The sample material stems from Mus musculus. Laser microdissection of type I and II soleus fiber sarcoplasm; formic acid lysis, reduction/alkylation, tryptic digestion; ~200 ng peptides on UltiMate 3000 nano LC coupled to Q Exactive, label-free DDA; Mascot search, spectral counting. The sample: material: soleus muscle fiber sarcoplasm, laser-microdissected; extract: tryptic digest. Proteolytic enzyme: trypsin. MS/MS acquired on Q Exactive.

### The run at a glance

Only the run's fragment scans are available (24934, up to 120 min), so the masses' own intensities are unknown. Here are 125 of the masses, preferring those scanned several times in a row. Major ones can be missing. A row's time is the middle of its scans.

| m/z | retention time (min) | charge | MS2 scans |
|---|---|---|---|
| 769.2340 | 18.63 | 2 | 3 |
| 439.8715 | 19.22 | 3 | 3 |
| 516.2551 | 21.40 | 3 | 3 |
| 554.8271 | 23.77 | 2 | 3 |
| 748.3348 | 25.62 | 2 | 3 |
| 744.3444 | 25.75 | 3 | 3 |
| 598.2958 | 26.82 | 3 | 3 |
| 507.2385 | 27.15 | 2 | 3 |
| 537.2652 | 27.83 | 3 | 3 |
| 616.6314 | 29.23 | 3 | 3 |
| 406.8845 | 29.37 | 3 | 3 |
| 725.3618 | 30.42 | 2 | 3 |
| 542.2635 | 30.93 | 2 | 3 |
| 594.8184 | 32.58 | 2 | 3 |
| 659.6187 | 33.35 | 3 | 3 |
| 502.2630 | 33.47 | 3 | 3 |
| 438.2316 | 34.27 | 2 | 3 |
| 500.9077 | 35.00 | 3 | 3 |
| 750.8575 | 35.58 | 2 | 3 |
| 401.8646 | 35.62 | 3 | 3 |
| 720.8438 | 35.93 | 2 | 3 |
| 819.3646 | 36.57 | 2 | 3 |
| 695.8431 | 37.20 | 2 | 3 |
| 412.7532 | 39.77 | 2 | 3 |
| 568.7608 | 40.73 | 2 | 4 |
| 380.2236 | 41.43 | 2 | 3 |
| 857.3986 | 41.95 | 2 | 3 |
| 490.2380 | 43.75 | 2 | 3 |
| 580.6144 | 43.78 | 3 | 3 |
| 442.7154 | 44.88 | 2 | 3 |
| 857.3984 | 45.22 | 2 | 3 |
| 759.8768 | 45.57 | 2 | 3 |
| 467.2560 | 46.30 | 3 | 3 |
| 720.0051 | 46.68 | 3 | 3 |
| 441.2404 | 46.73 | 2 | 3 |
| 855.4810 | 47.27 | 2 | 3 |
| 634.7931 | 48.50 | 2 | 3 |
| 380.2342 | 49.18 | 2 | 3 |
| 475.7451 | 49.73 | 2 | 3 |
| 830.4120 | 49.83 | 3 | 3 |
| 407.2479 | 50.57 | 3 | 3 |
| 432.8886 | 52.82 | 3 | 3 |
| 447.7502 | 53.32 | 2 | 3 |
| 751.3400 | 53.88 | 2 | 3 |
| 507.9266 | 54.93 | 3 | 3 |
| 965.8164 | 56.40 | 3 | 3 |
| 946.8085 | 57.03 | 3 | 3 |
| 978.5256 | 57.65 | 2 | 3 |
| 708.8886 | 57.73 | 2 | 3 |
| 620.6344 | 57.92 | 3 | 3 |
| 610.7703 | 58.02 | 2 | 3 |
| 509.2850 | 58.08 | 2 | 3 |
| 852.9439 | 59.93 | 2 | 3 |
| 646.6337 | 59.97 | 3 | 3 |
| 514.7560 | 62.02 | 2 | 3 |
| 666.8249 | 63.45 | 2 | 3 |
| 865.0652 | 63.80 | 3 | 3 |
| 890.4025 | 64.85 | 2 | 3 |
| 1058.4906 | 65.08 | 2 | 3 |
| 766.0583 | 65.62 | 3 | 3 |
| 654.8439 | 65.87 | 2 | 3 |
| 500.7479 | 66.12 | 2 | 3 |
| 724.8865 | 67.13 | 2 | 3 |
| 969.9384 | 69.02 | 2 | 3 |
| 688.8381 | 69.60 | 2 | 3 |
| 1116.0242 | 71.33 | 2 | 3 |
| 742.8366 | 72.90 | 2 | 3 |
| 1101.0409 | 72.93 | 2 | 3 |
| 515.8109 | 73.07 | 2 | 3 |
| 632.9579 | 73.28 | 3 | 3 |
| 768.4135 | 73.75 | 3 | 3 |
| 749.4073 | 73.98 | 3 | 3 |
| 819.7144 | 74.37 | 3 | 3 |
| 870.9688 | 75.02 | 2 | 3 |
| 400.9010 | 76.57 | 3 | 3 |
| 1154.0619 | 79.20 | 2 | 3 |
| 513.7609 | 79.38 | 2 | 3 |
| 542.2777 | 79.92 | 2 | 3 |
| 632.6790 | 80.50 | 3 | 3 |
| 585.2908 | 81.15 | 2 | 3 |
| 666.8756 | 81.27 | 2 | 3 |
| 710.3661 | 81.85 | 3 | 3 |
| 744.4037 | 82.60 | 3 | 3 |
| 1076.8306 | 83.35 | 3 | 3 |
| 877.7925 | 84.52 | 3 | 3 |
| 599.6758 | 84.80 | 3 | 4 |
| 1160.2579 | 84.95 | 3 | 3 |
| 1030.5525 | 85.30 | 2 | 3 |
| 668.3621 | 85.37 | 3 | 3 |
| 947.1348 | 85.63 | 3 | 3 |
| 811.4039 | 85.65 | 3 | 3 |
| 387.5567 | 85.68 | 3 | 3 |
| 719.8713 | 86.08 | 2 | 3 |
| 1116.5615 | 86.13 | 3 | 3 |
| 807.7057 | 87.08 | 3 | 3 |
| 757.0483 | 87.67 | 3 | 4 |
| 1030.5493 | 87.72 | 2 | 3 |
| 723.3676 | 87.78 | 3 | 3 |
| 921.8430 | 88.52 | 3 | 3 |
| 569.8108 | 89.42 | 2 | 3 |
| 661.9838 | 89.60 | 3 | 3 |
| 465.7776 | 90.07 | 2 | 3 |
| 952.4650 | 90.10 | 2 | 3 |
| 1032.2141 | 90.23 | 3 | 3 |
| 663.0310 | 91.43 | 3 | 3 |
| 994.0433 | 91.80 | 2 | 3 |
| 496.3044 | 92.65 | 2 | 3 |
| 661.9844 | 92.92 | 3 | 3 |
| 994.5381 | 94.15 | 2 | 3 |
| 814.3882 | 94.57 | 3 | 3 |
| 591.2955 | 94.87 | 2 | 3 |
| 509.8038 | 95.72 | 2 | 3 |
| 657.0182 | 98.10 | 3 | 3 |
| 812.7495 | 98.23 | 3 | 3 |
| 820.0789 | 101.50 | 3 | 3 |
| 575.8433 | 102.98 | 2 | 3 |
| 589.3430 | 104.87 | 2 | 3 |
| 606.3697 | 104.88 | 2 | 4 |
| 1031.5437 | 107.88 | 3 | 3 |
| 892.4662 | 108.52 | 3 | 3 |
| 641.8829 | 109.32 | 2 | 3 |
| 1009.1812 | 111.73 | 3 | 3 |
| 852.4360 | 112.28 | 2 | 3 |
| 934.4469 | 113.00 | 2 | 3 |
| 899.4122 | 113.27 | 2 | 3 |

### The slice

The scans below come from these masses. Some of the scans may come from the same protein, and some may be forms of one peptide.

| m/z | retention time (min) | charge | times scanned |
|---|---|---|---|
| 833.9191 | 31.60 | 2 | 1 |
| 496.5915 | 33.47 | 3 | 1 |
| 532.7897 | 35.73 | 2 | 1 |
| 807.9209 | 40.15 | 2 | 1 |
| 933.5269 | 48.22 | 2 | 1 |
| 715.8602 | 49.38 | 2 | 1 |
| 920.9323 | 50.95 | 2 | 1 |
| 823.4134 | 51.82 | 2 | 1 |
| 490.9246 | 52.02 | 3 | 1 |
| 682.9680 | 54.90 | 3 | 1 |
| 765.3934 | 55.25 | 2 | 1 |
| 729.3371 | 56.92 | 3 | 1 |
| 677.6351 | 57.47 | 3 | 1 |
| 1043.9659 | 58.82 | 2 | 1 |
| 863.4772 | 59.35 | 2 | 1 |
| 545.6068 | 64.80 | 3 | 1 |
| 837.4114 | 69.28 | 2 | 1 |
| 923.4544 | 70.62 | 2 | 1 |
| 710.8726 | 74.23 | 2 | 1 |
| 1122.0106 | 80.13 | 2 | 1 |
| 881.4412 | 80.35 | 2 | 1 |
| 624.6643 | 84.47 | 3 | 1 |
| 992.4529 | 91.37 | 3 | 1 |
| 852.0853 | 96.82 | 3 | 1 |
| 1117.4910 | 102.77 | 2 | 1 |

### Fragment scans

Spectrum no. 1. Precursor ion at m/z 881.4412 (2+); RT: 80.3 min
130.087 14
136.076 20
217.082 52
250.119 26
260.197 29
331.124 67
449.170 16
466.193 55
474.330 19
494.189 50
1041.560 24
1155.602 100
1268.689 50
Fragment annotation: 260.20 y_2 +IK, 474.33 y_4 +TI, 1041.56 y_9, 1155.60 y_10 +N, 1268.69 y_11 +I, 217.08 b_2 +TD, 331.12 b_3 +N, 494.19 b_4 +Y, 130.09 y_1-17, 466.19 a_4, 136.08 imm(Y)
Leading candidate: TDNYINGEYFATIIK
Conf.: 99%
Other candidates: none

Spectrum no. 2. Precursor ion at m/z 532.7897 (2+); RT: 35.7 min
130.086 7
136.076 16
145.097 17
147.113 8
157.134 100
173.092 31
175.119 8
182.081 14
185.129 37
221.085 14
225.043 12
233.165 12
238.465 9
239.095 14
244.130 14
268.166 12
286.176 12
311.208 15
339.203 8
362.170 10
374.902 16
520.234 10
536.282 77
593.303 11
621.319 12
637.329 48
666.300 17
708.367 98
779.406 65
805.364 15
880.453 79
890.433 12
Fragment annotation: 175.12 y_1 +R, 536.28 y_4 +PYT, 637.33 y_5 +T, 708.37 y_6 +A, 779.41 y_7 +A, 880.45 y_8 +T, 185.13 b_2 +AL, 286.18 b_3 +T, 268.17 b_3-18, 339.20 b_4-18, 157.13 a_2, 145.10 internal-TA-28, 173.09 internal-TA, 244.13 internal-TAA, 362.17 internal-TPY, 136.08 imm(Y)
Leading candidate: ALTAATPYTR
Conf.: 99%
Other candidates: none

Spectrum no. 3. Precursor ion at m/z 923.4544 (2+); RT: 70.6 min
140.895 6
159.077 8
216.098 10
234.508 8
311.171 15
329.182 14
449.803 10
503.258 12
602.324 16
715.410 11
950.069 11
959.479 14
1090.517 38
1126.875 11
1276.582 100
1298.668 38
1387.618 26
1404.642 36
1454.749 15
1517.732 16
Fragment annotation: 503.26 y_4, 602.32 y_5 +V, 715.41 y_6 +I, 959.48 y_8 +ED, 1090.52 y_9 +M, 1276.58 y_11 +GE, 1404.64 y_12 +Q, 1517.73 y_13 +I, 329.18 b_3 +ISQ, 1387.62 y_12-17, 311.17 b_3-18, 216.10 internal-SQ
Leading candidate: ISQIQGEMEDIVQEAR
Conf.: 99%
Other candidates: none

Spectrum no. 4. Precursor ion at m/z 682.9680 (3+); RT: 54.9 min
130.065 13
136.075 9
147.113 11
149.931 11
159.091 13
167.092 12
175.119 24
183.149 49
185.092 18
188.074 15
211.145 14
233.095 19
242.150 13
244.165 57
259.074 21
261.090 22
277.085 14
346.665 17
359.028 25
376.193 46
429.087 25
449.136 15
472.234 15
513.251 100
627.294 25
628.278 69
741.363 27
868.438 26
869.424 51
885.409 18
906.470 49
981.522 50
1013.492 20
Fragment annotation: 175.12 y_1 +R, 376.19 y_3 +SN, 513.25 y_4 +H, 628.28 y_5 +N(+0.98), 741.36 y_6 +L, 869.42 y_7 +Q, 277.09 b_2 +M(+15.99)E, 449.14 b_4 +GD, 259.07 b_2-18, 233.10 internal-EM-28, 242.15 internal-IQ, 261.09 internal-EM
Leading candidate: M(+15.99)EGDLNEMEIQLN(+0.98)HSNR
Conf.: 45%
Other candidates: M(+15.99)EGDLN(+0.98)EMEIQLNHSNR 30%; MEGDLNEM(+15.99)EIQLN(+0.98)HSNR 10%; M(+15.99)EGDLNEMEIQLNHSNR selected as M+1 5%

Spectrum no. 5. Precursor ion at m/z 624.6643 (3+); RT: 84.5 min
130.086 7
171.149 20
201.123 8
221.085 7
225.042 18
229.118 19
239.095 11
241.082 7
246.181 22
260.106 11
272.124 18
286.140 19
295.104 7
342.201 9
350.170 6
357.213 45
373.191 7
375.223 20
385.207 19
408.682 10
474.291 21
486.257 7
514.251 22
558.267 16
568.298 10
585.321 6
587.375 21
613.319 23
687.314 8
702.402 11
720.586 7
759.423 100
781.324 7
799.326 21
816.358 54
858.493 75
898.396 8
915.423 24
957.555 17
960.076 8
Fragment annotation: 246.18 y_2 +VK, 375.22 y_3 +E, 474.29 y_4 +V, 587.38 y_5 +L, 702.40 y_6 +D, 759.42 y_7 +G, 858.49 y_8 +V, 957.56 y_9 +V, 260.11 b_2 +MQ, 373.19 b_3 +I, 558.27 b_5 +NA, 687.31 b_6 +E, 816.36 b_7 +E, 915.42 b_8 +V, 130.09 y_1-17, 357.21 y_3-18, 799.33 b_7-17, 898.40 b_8-17, 201.12 internal-EV-28, 229.12 internal-EV, 272.12 internal-VGD, 286.14 internal-GDL, 342.20 internal-LVE, 385.21 internal-VGDL
Leading candidate: MQINAEEVVVGDLVEVK
Conf.: 99%
Other candidates: none

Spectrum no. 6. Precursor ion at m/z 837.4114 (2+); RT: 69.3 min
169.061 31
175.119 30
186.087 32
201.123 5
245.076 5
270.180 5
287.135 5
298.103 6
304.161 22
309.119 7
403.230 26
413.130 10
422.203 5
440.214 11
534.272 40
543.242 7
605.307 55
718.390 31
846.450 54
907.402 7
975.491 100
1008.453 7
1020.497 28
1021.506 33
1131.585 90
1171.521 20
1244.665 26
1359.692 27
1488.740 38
Fragment annotation: 175.12 y_1 +R, 304.16 y_2 +E, 403.23 y_3 +V, 534.27 y_4 +M, 605.31 y_5 +A, 718.39 y_6 +L, 846.45 y_7 +Q, 975.49 y_8 +E, 1131.59 y_9 +K(+27.99), 1244.67 y_10 +L, 1359.69 y_11 +D, 1488.74 y_12 +E, 186.09 b_2 +GQ, 543.24 b_5 +EDL, 169.06 b_2-17, 298.10 b_3-17, 413.13 b_4-17, 287.14 a_3, 245.08 internal-ED, 270.18 internal-LK(+27.99)
Leading candidate: GQEDLK(+27.99)EQLAMVER
Conf.: 90%
Other candidates: none

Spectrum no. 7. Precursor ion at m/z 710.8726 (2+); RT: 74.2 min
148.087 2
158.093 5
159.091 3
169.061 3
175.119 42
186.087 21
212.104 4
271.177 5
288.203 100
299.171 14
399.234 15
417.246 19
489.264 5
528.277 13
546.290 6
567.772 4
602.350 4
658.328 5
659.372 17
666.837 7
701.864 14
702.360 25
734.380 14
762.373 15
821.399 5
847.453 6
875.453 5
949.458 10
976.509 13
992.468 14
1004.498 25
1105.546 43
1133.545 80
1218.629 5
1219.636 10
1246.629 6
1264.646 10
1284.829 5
Fragment annotation: 175.12 y_1 +R, 288.20 y_2 +L, 417.25 y_3 +E, 546.29 y_4 +E, 659.37 y_5 +I, 186.09 b_2 +AN, 299.17 b_3 +L, 762.37 b_7, 875.45 b_8 +I, 1004.50 b_9 +E, 1133.55 b_10 +E, 1246.63 b_11 +L, 399.23 y_3-18, 528.28 y_4-18, 992.47 y_8-17, 1105.55 y_9-17, 1218.63 y_10-17, 666.84 y_11-17^2+, 169.06 b_2-17, 158.09 a_2, 271.18 a_3, 734.38 a_7, 976.51 a_9, 701.86 precursor-18^2+, 702.36 precursor-17^2+
Leading candidate: ANLLQAEIEELR with a sodium ion in place of a proton (+21.982 Da) (unlocalised)
Conf.: 90%
Other candidates: none

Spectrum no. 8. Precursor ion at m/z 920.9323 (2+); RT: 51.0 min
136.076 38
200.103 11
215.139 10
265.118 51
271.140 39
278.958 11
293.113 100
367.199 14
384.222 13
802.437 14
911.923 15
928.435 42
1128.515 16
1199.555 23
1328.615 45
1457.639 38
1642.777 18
Fragment annotation: 928.44 y_8, 1128.52 y_10 +EA, 1199.56 y_11 +A, 1457.64 y_13 +EE, 200.10 b_2 +QA, 271.14 b_3 +A, 384.22 b_4 +L, 367.20 b_4-17, 911.92 precursor-18^2+
Leading candidate: QAALEEAEASLEHEEGK
Conf.: 90%
Other candidates: none

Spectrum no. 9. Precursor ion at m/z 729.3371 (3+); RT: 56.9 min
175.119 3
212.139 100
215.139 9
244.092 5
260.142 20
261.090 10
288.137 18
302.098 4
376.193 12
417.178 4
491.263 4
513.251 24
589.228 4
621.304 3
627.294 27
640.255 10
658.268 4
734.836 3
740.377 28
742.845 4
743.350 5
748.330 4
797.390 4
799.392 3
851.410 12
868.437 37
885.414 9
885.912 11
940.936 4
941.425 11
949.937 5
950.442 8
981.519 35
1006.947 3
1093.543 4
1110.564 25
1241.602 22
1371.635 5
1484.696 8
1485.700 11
Fragment annotation: 175.12 y_1 +R, 376.19 y_3 +SN, 513.25 y_4 +H, 627.29 y_5 +N, 740.38 y_6 +L, 868.44 y_7 +Q, 981.52 y_8 +I, 491.26 y_8^2+, 1110.56 y_9 +E, 1241.60 y_10 +M, 621.30 y_10^2+, 1484.70 y_12 +NE, 742.85 y_12^2+, 799.39 y_13^2+ +L, 885.41 y_15^2+ +GD, 949.94 y_16^2+ +E, 288.14 b_2 +K(+27.99)M, 417.18 b_3 +E, 589.23 b_5 +GD, 851.41 y_7-17, 1093.54 y_9-17, 940.94 y_16-18^2+, 941.43 y_16-17^2+, 1006.95 y_17-17^2+, 260.14 a_2, 244.09 internal-NE, 261.09 internal-ME, 302.10 internal-EGD, 743.35 y_12^2+ isotope, 885.91 y_15^2+ isotope, 950.44 y_16^2+ isotope, 1485.70 y_12 isotope
Leading candidate: K(+27.99)MEGDLNEMEIQLNHSNR
Conf.: 65%
Other candidates: (+27.99)-KMEGDLNEMEIQLNHSNR 25%

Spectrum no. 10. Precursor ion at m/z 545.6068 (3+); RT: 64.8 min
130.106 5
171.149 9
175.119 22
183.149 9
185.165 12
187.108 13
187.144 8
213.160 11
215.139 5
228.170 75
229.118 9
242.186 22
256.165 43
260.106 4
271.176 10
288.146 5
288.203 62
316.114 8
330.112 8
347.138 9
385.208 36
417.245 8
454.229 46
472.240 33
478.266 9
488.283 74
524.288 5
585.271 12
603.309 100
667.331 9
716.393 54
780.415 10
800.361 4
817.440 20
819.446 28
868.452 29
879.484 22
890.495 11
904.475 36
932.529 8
Fragment annotation: 175.12 y_1 +R, 288.20 y_2 +I, 417.25 y_3 +E, 488.28 y_4 +A, 603.31 y_5 +D, 716.39 y_6 +L, 817.44 y_7 +T, 904.48 y_8 +S, 256.17 b_2 +(+57.02)-VV, 385.21 b_3 +E, 472.24 b_4 +S, 271.18 y_2-17, 454.23 b_4-18, 585.27 b_5-18, 800.36 b_7-18, 228.17 a_2, 187.14 internal-TL-28, 215.14 internal-TL, 229.12 internal-VE, 260.11 internal-MQ, 316.11 internal-DAE, 347.14 internal-SMQ
Leading candidate: (+57.02)-VVESMQSTLDAEIR
Conf.: 75%
Other candidates: none

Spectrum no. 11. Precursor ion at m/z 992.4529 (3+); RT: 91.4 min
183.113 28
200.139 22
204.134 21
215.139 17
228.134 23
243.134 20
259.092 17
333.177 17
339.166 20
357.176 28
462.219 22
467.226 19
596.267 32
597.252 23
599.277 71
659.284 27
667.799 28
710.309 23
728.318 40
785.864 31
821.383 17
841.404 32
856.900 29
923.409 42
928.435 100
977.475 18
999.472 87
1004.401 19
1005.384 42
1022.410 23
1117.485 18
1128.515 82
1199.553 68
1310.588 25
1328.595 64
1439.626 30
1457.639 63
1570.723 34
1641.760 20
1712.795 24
Fragment annotation: 204.13 y_2 +GK, 333.18 y_3 +E, 462.22 y_4 +E, 599.28 y_5 +H, 728.32 y_6 +E, 841.40 y_7 +L, 928.44 y_8 +S, 999.47 y_9 +A, 1128.52 y_10 +E, 1199.55 y_11 +A, 1328.60 y_12 +E, 1457.64 y_13 +E, 1570.72 y_14 +L, 785.86 y_14^2+, 1641.76 y_15 +A, 821.38 y_15^2+, 1712.80 y_16 +A, 856.90 y_16^2+, 977.48 y_18^2+ +LQ, 1117.49 y_20^2+ +C(+47.98)E, 228.13 b_2 +QV, 357.18 b_3 +E, 1022.41 b_8, 667.80 b_11^2+ +LQA, 710.31 y_6-18, 1310.59 y_12-18, 1439.63 y_13-18, 339.17 b_3-18, 467.23 b_4-18, 596.27 b_5-18, 597.25 b_5-17, 1004.40 b_8-18, 1005.38 b_8-17, 659.28 b_11-17^2+, 200.14 a_2, 215.14 internal-EL-28, 243.13 internal-EL, 259.09 internal-EE
Leading candidate: QVEQEKC(+47.98)ELQAALEEAEASLEHEEGK
Conf.: 35%
Other candidates: QVEQEKC(+47.98)EIQAALEEAEASLEHEEGK 35%

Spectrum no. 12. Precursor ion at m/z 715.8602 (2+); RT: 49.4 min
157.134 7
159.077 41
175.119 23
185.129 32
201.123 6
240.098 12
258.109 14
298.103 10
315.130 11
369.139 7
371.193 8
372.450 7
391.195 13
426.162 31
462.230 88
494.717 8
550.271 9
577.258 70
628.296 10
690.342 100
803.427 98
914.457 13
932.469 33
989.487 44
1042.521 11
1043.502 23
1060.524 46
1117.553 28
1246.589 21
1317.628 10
Fragment annotation: 175.12 y_1 +R, 391.20 y_3 +SE, 462.23 y_4 +A, 577.26 y_5 +D, 690.34 y_6 +L, 803.43 y_7 +L, 932.47 y_8 +E, 1060.52 y_9 +Q, 1246.59 y_10 +E(+57.02), 1317.63 y_11 +A, 185.13 b_2 +IA, 371.19 b_3 +E(+57.02), 628.30 b_5 +QE, 914.46 y_8-18, 1042.52 y_9-18, 1043.50 y_9-17, 157.13 a_2, 159.08 internal-AS, 240.10 internal-AE(+57.02)-18, 258.11 internal-AE(+57.02), 315.13 internal-E(+57.02)Q
Leading candidate: IAE(+57.02)QELLDASER
Conf.: 75%
Other candidates: none

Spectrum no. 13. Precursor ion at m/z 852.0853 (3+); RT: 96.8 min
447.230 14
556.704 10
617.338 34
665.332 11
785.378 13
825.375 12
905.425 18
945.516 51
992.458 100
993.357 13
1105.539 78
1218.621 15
Fragment annotation: 447.23 y_4, 617.34 y_6 +GL, 905.43 y_8 +C(+57.02)Q, 992.46 y_9 +S, 1105.54 y_10 +I, 665.33 b_6
Leading candidate: DVFGFVAGSDQLNVISC(+57.02)QGLSQGR
Conf.: 90%
Other candidates: none

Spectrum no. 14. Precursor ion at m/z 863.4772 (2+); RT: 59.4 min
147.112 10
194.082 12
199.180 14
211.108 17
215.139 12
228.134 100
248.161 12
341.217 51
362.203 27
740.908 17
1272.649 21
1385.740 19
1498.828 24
Fragment annotation: 147.11 y_1 +K, 248.16 y_2 +T, 362.20 y_3 +N, 1272.65 y_11, 1385.74 y_12 +L, 1498.83 y_13 +L, 228.13 b_2 +VQ, 341.22 b_3 +L, 740.91 y_13-18^2+, 211.11 b_2-17
Leading candidate: VQLLH(+15.99)TQNTSLINTK
Conf.: 35%
Other candidates: none

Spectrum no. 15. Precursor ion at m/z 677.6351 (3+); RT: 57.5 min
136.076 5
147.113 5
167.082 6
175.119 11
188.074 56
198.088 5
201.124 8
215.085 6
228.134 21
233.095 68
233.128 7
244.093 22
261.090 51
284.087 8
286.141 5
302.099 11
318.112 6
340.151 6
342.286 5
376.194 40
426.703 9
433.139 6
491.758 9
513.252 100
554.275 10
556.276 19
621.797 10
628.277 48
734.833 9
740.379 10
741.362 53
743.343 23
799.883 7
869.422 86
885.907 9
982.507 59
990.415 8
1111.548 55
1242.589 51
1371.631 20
Fragment annotation: 175.12 y_1 +R, 376.19 y_3 +SN, 513.25 y_4 +H, 628.28 y_5 +N(+0.98), 741.36 y_6 +L, 869.42 y_7 +Q, 982.51 y_8 +I, 491.76 y_8^2+, 1111.55 y_9 +E, 556.28 y_9^2+, 1242.59 y_10 +M, 621.80 y_10^2+, 1371.63 y_11 +E, 743.34 y_12^2+ +N, 799.88 y_13^2+ +L, 885.91 y_15^2+ +GD, 261.09 b_2 +ME, 318.11 b_3 +G, 433.14 b_4 +D, 426.70 y_7-17^2+, 734.83 y_12-17^2+, 233.10 a_2, 228.13 internal-LN, 244.09 internal-NE, 284.09 internal-EGD-18, 286.14 internal-GDL, 302.10 internal-EGD
Leading candidate: MEGDLNEMEIQLN(+0.98)HSNR
Conf.: 99%
Other candidates: none

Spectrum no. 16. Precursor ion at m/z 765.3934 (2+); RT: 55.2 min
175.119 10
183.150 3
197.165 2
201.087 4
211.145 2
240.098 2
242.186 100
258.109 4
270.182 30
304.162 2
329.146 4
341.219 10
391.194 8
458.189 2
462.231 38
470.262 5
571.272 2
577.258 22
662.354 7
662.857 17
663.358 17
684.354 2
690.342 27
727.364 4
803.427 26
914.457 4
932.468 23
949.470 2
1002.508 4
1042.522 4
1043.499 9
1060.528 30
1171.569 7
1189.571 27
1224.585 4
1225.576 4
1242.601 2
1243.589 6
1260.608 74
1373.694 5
Fragment annotation: 175.12 y_1 +R, 304.16 y_2 +E, 391.19 y_3 +S, 462.23 y_4 +A, 577.26 y_5 +D, 690.34 y_6 +L, 803.43 y_7 +L, 932.47 y_8 +E, 1060.53 y_9 +Q, 1189.57 y_10 +E, 1260.61 y_11 +A, 1373.69 y_12 +I, 270.18 b_2 +K(+27.99)I, 341.22 b_3 +A, 470.26 b_4 +E, 727.36 b_6 +QE, 914.46 y_8-18, 1042.52 y_9-18, 1043.50 y_9-17, 1171.57 y_10-18, 1242.60 y_11-18, 1243.59 y_11-17, 242.19 a_2, 201.09 internal-AE, 240.10 internal-EQ-18, 258.11 internal-EQ, 329.15 internal-AEQ, 458.19 internal-AEQE
Leading candidate: K(+27.99)IAEQELLDASER
Conf.: 90%
Other candidates: none

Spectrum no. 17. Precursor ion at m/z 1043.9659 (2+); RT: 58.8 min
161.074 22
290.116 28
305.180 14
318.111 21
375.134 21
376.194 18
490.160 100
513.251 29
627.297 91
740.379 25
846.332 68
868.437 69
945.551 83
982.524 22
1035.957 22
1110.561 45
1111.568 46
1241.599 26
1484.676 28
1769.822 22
Fragment annotation: 376.19 y_3 +SNR, 513.25 y_4 +H, 627.30 y_5 +N, 740.38 y_6 +L, 868.44 y_7 +Q, 1110.56 y_9 +EI, 1241.60 y_10 +M, 1484.68 y_12 +NE, 1769.82 y_15 +GDL, 318.11 b_2 +(+57.02)-ME, 375.13 b_3 +G, 490.16 b_4 +D, 846.33 b_7 +LNE, 161.07 a_1, 290.12 a_2, 1111.57 y_9 isotope
Leading candidate: (+57.02)-MEGDLNEMEIQLNHSNR
Conf.: 70%
Other candidates: none

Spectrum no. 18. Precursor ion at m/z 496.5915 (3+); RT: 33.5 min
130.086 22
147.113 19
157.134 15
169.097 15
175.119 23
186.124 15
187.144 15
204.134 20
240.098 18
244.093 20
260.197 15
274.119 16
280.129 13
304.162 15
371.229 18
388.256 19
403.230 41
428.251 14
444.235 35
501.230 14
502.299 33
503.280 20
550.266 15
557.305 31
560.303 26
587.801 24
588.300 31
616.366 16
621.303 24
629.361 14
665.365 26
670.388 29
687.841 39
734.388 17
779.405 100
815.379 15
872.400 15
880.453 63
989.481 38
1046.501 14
Fragment annotation: 147.11 y_1 +K, 260.20 y_2 +L, 388.26 y_3 +Q, 503.28 y_4 +D, 616.37 y_5 +I, 1046.50 y_8 +DEE(+57.02), 587.80 y_9^2+ +K, 687.84 y_11^2+ +AE, 872.40 b_7, 130.09 y_1-17, 371.23 y_3-17, 157.13 a_2, 588.30 y_9^2+ isotope
Leading candidate: IAEKDEE(+57.02)IDQLK
Conf.: 20%
Other candidates: IAEKDE(+57.02)EIDQLK 20%; IAEKD(+57.02)EEIDQLK 15%; IAEK(+57.02)DEEIDQLK 15%

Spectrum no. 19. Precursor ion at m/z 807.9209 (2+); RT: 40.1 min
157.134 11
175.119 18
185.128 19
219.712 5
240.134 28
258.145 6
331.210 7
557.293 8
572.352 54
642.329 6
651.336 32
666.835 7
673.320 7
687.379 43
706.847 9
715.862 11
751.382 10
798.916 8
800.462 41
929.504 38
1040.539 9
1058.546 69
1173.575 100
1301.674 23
Fragment annotation: 175.12 y_1 +R, 331.21 y_2 +K(+27.99), 572.35 y_4 +QL, 687.38 y_5 +D, 800.46 y_6 +I, 929.50 y_7 +E, 1058.55 y_8 +E, 1173.58 y_9 +D, 1301.67 y_10 +K, 651.34 y_10^2+, 715.86 y_11^2+ +E, 751.38 y_12^2+ +A, 185.13 b_2 +IA, 557.29 b_5 +EKD, 1040.54 y_8-18, 642.33 y_10-18^2+, 157.13 a_2, 798.92 precursor-18^2+, 240.13 internal-EK-18, 258.15 internal-EK
Leading candidate: IAEKDEEIDQLK(+27.99)R
Conf.: 90%
Other candidates: none

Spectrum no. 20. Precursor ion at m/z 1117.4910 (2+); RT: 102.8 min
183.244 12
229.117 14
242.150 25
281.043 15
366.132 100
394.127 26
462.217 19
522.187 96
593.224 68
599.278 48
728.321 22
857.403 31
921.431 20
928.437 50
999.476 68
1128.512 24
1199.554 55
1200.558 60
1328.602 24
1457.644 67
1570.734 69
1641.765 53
Fragment annotation: 462.22 y_4, 599.28 y_5 +H, 728.32 y_6 +E, 928.44 y_8 +SL, 999.48 y_9 +A, 1128.51 y_10 +E, 1199.55 y_11 +A, 1328.60 y_12 +E, 1457.64 y_13 +E, 1570.73 y_14 +L, 1641.77 y_15 +A, 281.04 b_2 +C(+47.98)E, 394.13 b_3 +L, 522.19 b_4 +Q, 593.22 b_5 +A, 366.13 a_3, 242.15 internal-LQ, 1200.56 y_11 isotope
Leading candidate: C(+47.98)ELQAALEEAEASLEHEEGK
Conf.: 45%
Other candidates: C(+47.98)EIQAALEEAEASLEHEEGK 45%

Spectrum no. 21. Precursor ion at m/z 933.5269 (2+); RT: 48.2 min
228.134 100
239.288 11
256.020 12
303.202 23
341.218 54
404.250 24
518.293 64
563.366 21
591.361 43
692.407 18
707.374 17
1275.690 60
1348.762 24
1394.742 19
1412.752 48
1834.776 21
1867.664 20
Fragment annotation: 303.20 y_2 +K(+27.99)K, 404.25 y_3 +T, 518.29 y_4 +N, 1275.69 y_11, 1412.75 y_12 +H, 228.13 b_2 +VQ, 341.22 b_3 +L, 591.36 b_5 +LH, 692.41 b_6 +T, 1348.76 b_12, 1394.74 y_12-18, 563.37 a_5
Leading candidate: VQLLHTQNTSLINTK(+27.99)K
Conf.: 90%
Other candidates: none

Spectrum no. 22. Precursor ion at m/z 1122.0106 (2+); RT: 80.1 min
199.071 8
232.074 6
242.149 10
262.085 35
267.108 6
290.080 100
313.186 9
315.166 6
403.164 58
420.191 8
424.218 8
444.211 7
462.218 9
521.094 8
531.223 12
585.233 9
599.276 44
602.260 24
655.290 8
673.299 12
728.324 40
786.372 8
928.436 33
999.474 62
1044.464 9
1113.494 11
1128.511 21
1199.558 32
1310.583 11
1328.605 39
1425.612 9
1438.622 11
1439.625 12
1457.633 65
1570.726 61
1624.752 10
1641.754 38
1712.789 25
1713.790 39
Fragment annotation: 462.22 y_4, 599.28 y_5 +H, 728.32 y_6 +E, 928.44 y_8 +SL, 999.47 y_9 +A, 1128.51 y_10 +E, 1199.56 y_11 +A, 1328.61 y_12 +E, 1457.63 y_13 +E, 1570.73 y_14 +L, 1641.75 y_15 +A, 1712.79 y_16 +A, 290.08 b_2 +C(+57.02)E, 403.16 b_3 +L, 531.22 b_4 +Q, 602.26 b_5 +A, 673.30 b_6 +A, 786.37 b_7 +L, 1044.46 b_9 +EE, 315.17 y_3-18, 444.21 y_4-18, 1310.58 y_12-18, 1439.63 y_13-18, 1624.75 y_15-17, 585.23 b_5-17, 655.29 b_6-18, 262.09 a_2, 1113.49 precursor-17^2+, 242.15 internal-LQ, 267.11 internal-EH, 313.19 internal-LQA, 1713.79 y_16 isotope
Leading candidate: C(+57.02)ELQAALEEAEASLEHEEGK
Conf.: 50%
Other candidates: C(+57.02)EIQAALEEAEASLEHEEGK 50%

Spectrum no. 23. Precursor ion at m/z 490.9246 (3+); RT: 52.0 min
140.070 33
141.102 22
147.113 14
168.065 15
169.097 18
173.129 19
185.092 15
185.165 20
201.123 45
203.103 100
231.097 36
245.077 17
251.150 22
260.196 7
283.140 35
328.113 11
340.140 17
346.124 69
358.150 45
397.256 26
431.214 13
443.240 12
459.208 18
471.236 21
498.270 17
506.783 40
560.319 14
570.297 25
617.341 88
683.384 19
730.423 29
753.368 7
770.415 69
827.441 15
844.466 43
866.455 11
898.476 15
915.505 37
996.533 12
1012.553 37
Fragment annotation: 147.11 y_1 +K, 260.20 y_2 +L, 397.26 y_3 +H, 560.32 y_4 +Y, 617.34 y_5 +G, 730.42 y_6 +L, 844.47 y_7 +N, 915.51 y_8 +A, 1012.55 y_9 +P, 506.78 y_9^2+, 231.10 b_2 +TE, 346.12 b_3 +D, 459.21 b_4 +L, 827.44 y_7-17, 898.48 y_8-17, 498.27 y_9-17^2+, 328.11 b_3-18, 203.10 a_2, 431.21 a_4, 141.10 internal-PA-28, 169.10 internal-PA, 245.08 internal-ED, 251.15 internal-HL, 283.14 internal-PAN, 358.15 internal-GYH, 471.24 internal-LGYH
Leading candidate: TEDLPANLGYHLK
Conf.: 99%
Other candidates: none

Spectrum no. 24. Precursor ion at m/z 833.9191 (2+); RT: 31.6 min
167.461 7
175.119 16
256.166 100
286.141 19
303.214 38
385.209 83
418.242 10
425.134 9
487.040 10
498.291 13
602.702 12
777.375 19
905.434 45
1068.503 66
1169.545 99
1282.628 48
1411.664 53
Fragment annotation: 303.21 y_2 +RK, 418.24 y_3 +D, 777.38 y_6 +TEE, 905.43 y_7 +Q, 1068.50 y_8 +Y, 1169.55 y_9 +T, 1282.63 y_10 +L, 1411.66 y_11 +E, 256.17 b_2 +VK(+27.99), 385.21 b_3 +E, 498.29 b_4 +L, 286.14 internal-K(+27.99)E
Leading candidate: VK(+27.99)ELTYQTEEDRK
Conf.: 55%
Other candidates: (+27.99)-VKELTYQTEEDRK 35%

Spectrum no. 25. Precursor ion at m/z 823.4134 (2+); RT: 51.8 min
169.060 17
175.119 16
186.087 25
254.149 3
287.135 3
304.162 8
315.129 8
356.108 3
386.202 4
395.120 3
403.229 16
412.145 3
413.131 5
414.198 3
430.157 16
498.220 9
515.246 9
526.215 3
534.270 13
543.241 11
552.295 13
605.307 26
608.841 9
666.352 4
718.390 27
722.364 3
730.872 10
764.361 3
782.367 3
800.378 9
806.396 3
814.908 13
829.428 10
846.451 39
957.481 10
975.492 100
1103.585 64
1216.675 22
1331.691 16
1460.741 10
Against scan 6, this peptide measures about 28.00 Da lighter. Recurring here: scan 6's y_1, y_2, y_3, y_4, y_5, y_6, y_7 and y_8. Moved by the same mass: that scan's y_9 to 1103.59, y_10 to 1216.68, y_11 to 1331.69, y_12 to 1460.74.
Fragment annotation: 175.12 y_1 +R, 304.16 y_2 +E, 403.23 y_3 +V, 534.27 y_4 +M, 605.31 y_5 +A, 718.39 y_6 +L, 846.45 y_7 +Q, 975.49 y_8 +E, 1103.59 y_9 +K, 552.30 y_9^2+, 1216.68 y_10 +L, 608.84 y_10^2+, 1331.69 y_11 +D, 666.35 y_11^2+, 1460.74 y_12 +E, 730.87 y_12^2+, 186.09 b_2 +GQ, 315.13 b_3 +E, 430.16 b_4 +D, 543.24 b_5 +L, 800.38 b_7 +KE, 386.20 y_3-17, 829.43 y_7-17, 957.48 y_8-18, 722.36 y_12-17^2+, 169.06 b_2-17, 412.15 b_4-18, 413.13 b_4-17, 526.22 b_5-17, 782.37 b_7-18, 287.14 a_3, 515.25 a_5, 814.91 precursor-17^2+
Leading candidate: GQEDLKEQLAMVER
Conf.: 99%
Other candidates: none

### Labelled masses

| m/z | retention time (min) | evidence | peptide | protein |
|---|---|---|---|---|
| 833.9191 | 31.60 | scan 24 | VK(+27.99)ELTYQTEEDRK (site uncertain) | Myh2 (or a close relative) |
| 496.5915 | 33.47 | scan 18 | IAEKDEE(+57.02)IDQLK (only a guess) | Myh2 (or a close relative), if the peptide is right |
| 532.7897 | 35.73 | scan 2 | ALTAATPYTR | Bdh1 |
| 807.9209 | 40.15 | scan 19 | IAEKDEEIDQLK(+27.99)R | Myh2 (or a close relative) |
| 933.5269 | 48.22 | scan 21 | VQLLHTQNTSLINTK(+27.99)K | Myh2 (or a close relative) |
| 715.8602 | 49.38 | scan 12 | IAE(+57.02)QELLDASER (uncertain) | Myh2 (or a close relative), if the peptide is right |
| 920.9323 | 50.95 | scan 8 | QAALEEAEASLEHEEGK | Myh2 (or a close relative) |
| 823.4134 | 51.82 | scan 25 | GQEDLKEQLAMVER | Myh2 (or a close relative) |
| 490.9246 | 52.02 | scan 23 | TEDLPANLGYHLK | Ampd1 |
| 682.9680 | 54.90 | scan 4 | M(+15.99)EGDLNEMEIQLN(+0.98)HSNR (modification uncertain) | Myh2 (or a close relative) |
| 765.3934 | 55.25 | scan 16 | K(+27.99)IAEQELLDASER | Myh2 (or a close relative) |
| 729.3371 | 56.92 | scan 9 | K(+27.99)MEGDLNEMEIQLNHSNR (site uncertain) | Myh2 (or a close relative) |
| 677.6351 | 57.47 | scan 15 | MEGDLNEMEIQLN(+0.98)HSNR | Myh2 (or a close relative) |
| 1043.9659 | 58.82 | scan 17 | (+57.02)-MEGDLNEMEIQLNHSNR (uncertain) | Myh2 (or a close relative), if the peptide is right |
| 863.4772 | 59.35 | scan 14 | VQLLH(+15.99)TQNTSLINTK (only a guess) | Myh2 (or a close relative), if the peptide is right |
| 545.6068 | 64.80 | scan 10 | (+57.02)-VVESMQSTLDAEIR (uncertain) | Myh2 (or a close relative), if the peptide is right |
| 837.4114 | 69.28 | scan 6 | GQEDLK(+27.99)EQLAMVER | Myh2 (or a close relative) |
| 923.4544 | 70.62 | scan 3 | ISQIQGEMEDIVQEAR | Myh2 (or a close relative) |
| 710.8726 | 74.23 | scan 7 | ANLLQAEIEELR plus a sodium ion in place of a proton (+21.982 Da), site not determined | Myh2 (or a close relative) |
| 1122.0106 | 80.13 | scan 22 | C(+57.02)ELQAALEEAEASLEHEEGK (I or L uncertain) | Myh2 (or a close relative) |
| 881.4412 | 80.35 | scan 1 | TDNYINGEYFATIIK | Ampd1 |
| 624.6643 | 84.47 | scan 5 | MQINAEEVVVGDLVEVK | Atp1a2 |
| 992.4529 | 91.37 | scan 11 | QVEQEKC(+47.98)ELQAALEEAEASLEHEEGK (only a guess) | Myh2 (or a close relative), if the peptide is right |
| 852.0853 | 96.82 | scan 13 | DVFGFVAGSDQLNVISC(+57.02)QGLSQGR | Col6a1 |
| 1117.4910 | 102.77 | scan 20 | C(+47.98)ELQAALEEAEASLEHEEGK (I or L uncertain) | Myh2 (or a close relative) |

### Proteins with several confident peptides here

- Scans 1 and 23: 2 peptides of AMP deaminase 1 (Ampd1, Q3V1D3). These scans cover residues 195-207 and 392-406 of its 745 residues.
- Scans 3, 4, 6, 7, 8, 9, 15, 16, 19, 20, 21, 22, 24 and 25: 11 peptides of Myosin-2 (Myh2, G3UW82). These scans cover residues 1545-1564, 1583-1595, 1624-1641, 1670-1683, 1685-1696, 1707-1735, 1741-1756 and 1854-1866 of its 1942 residues. Each could also come from a close relative. Scans 10, 11, 12, 14, 17 and 18 may belong here too.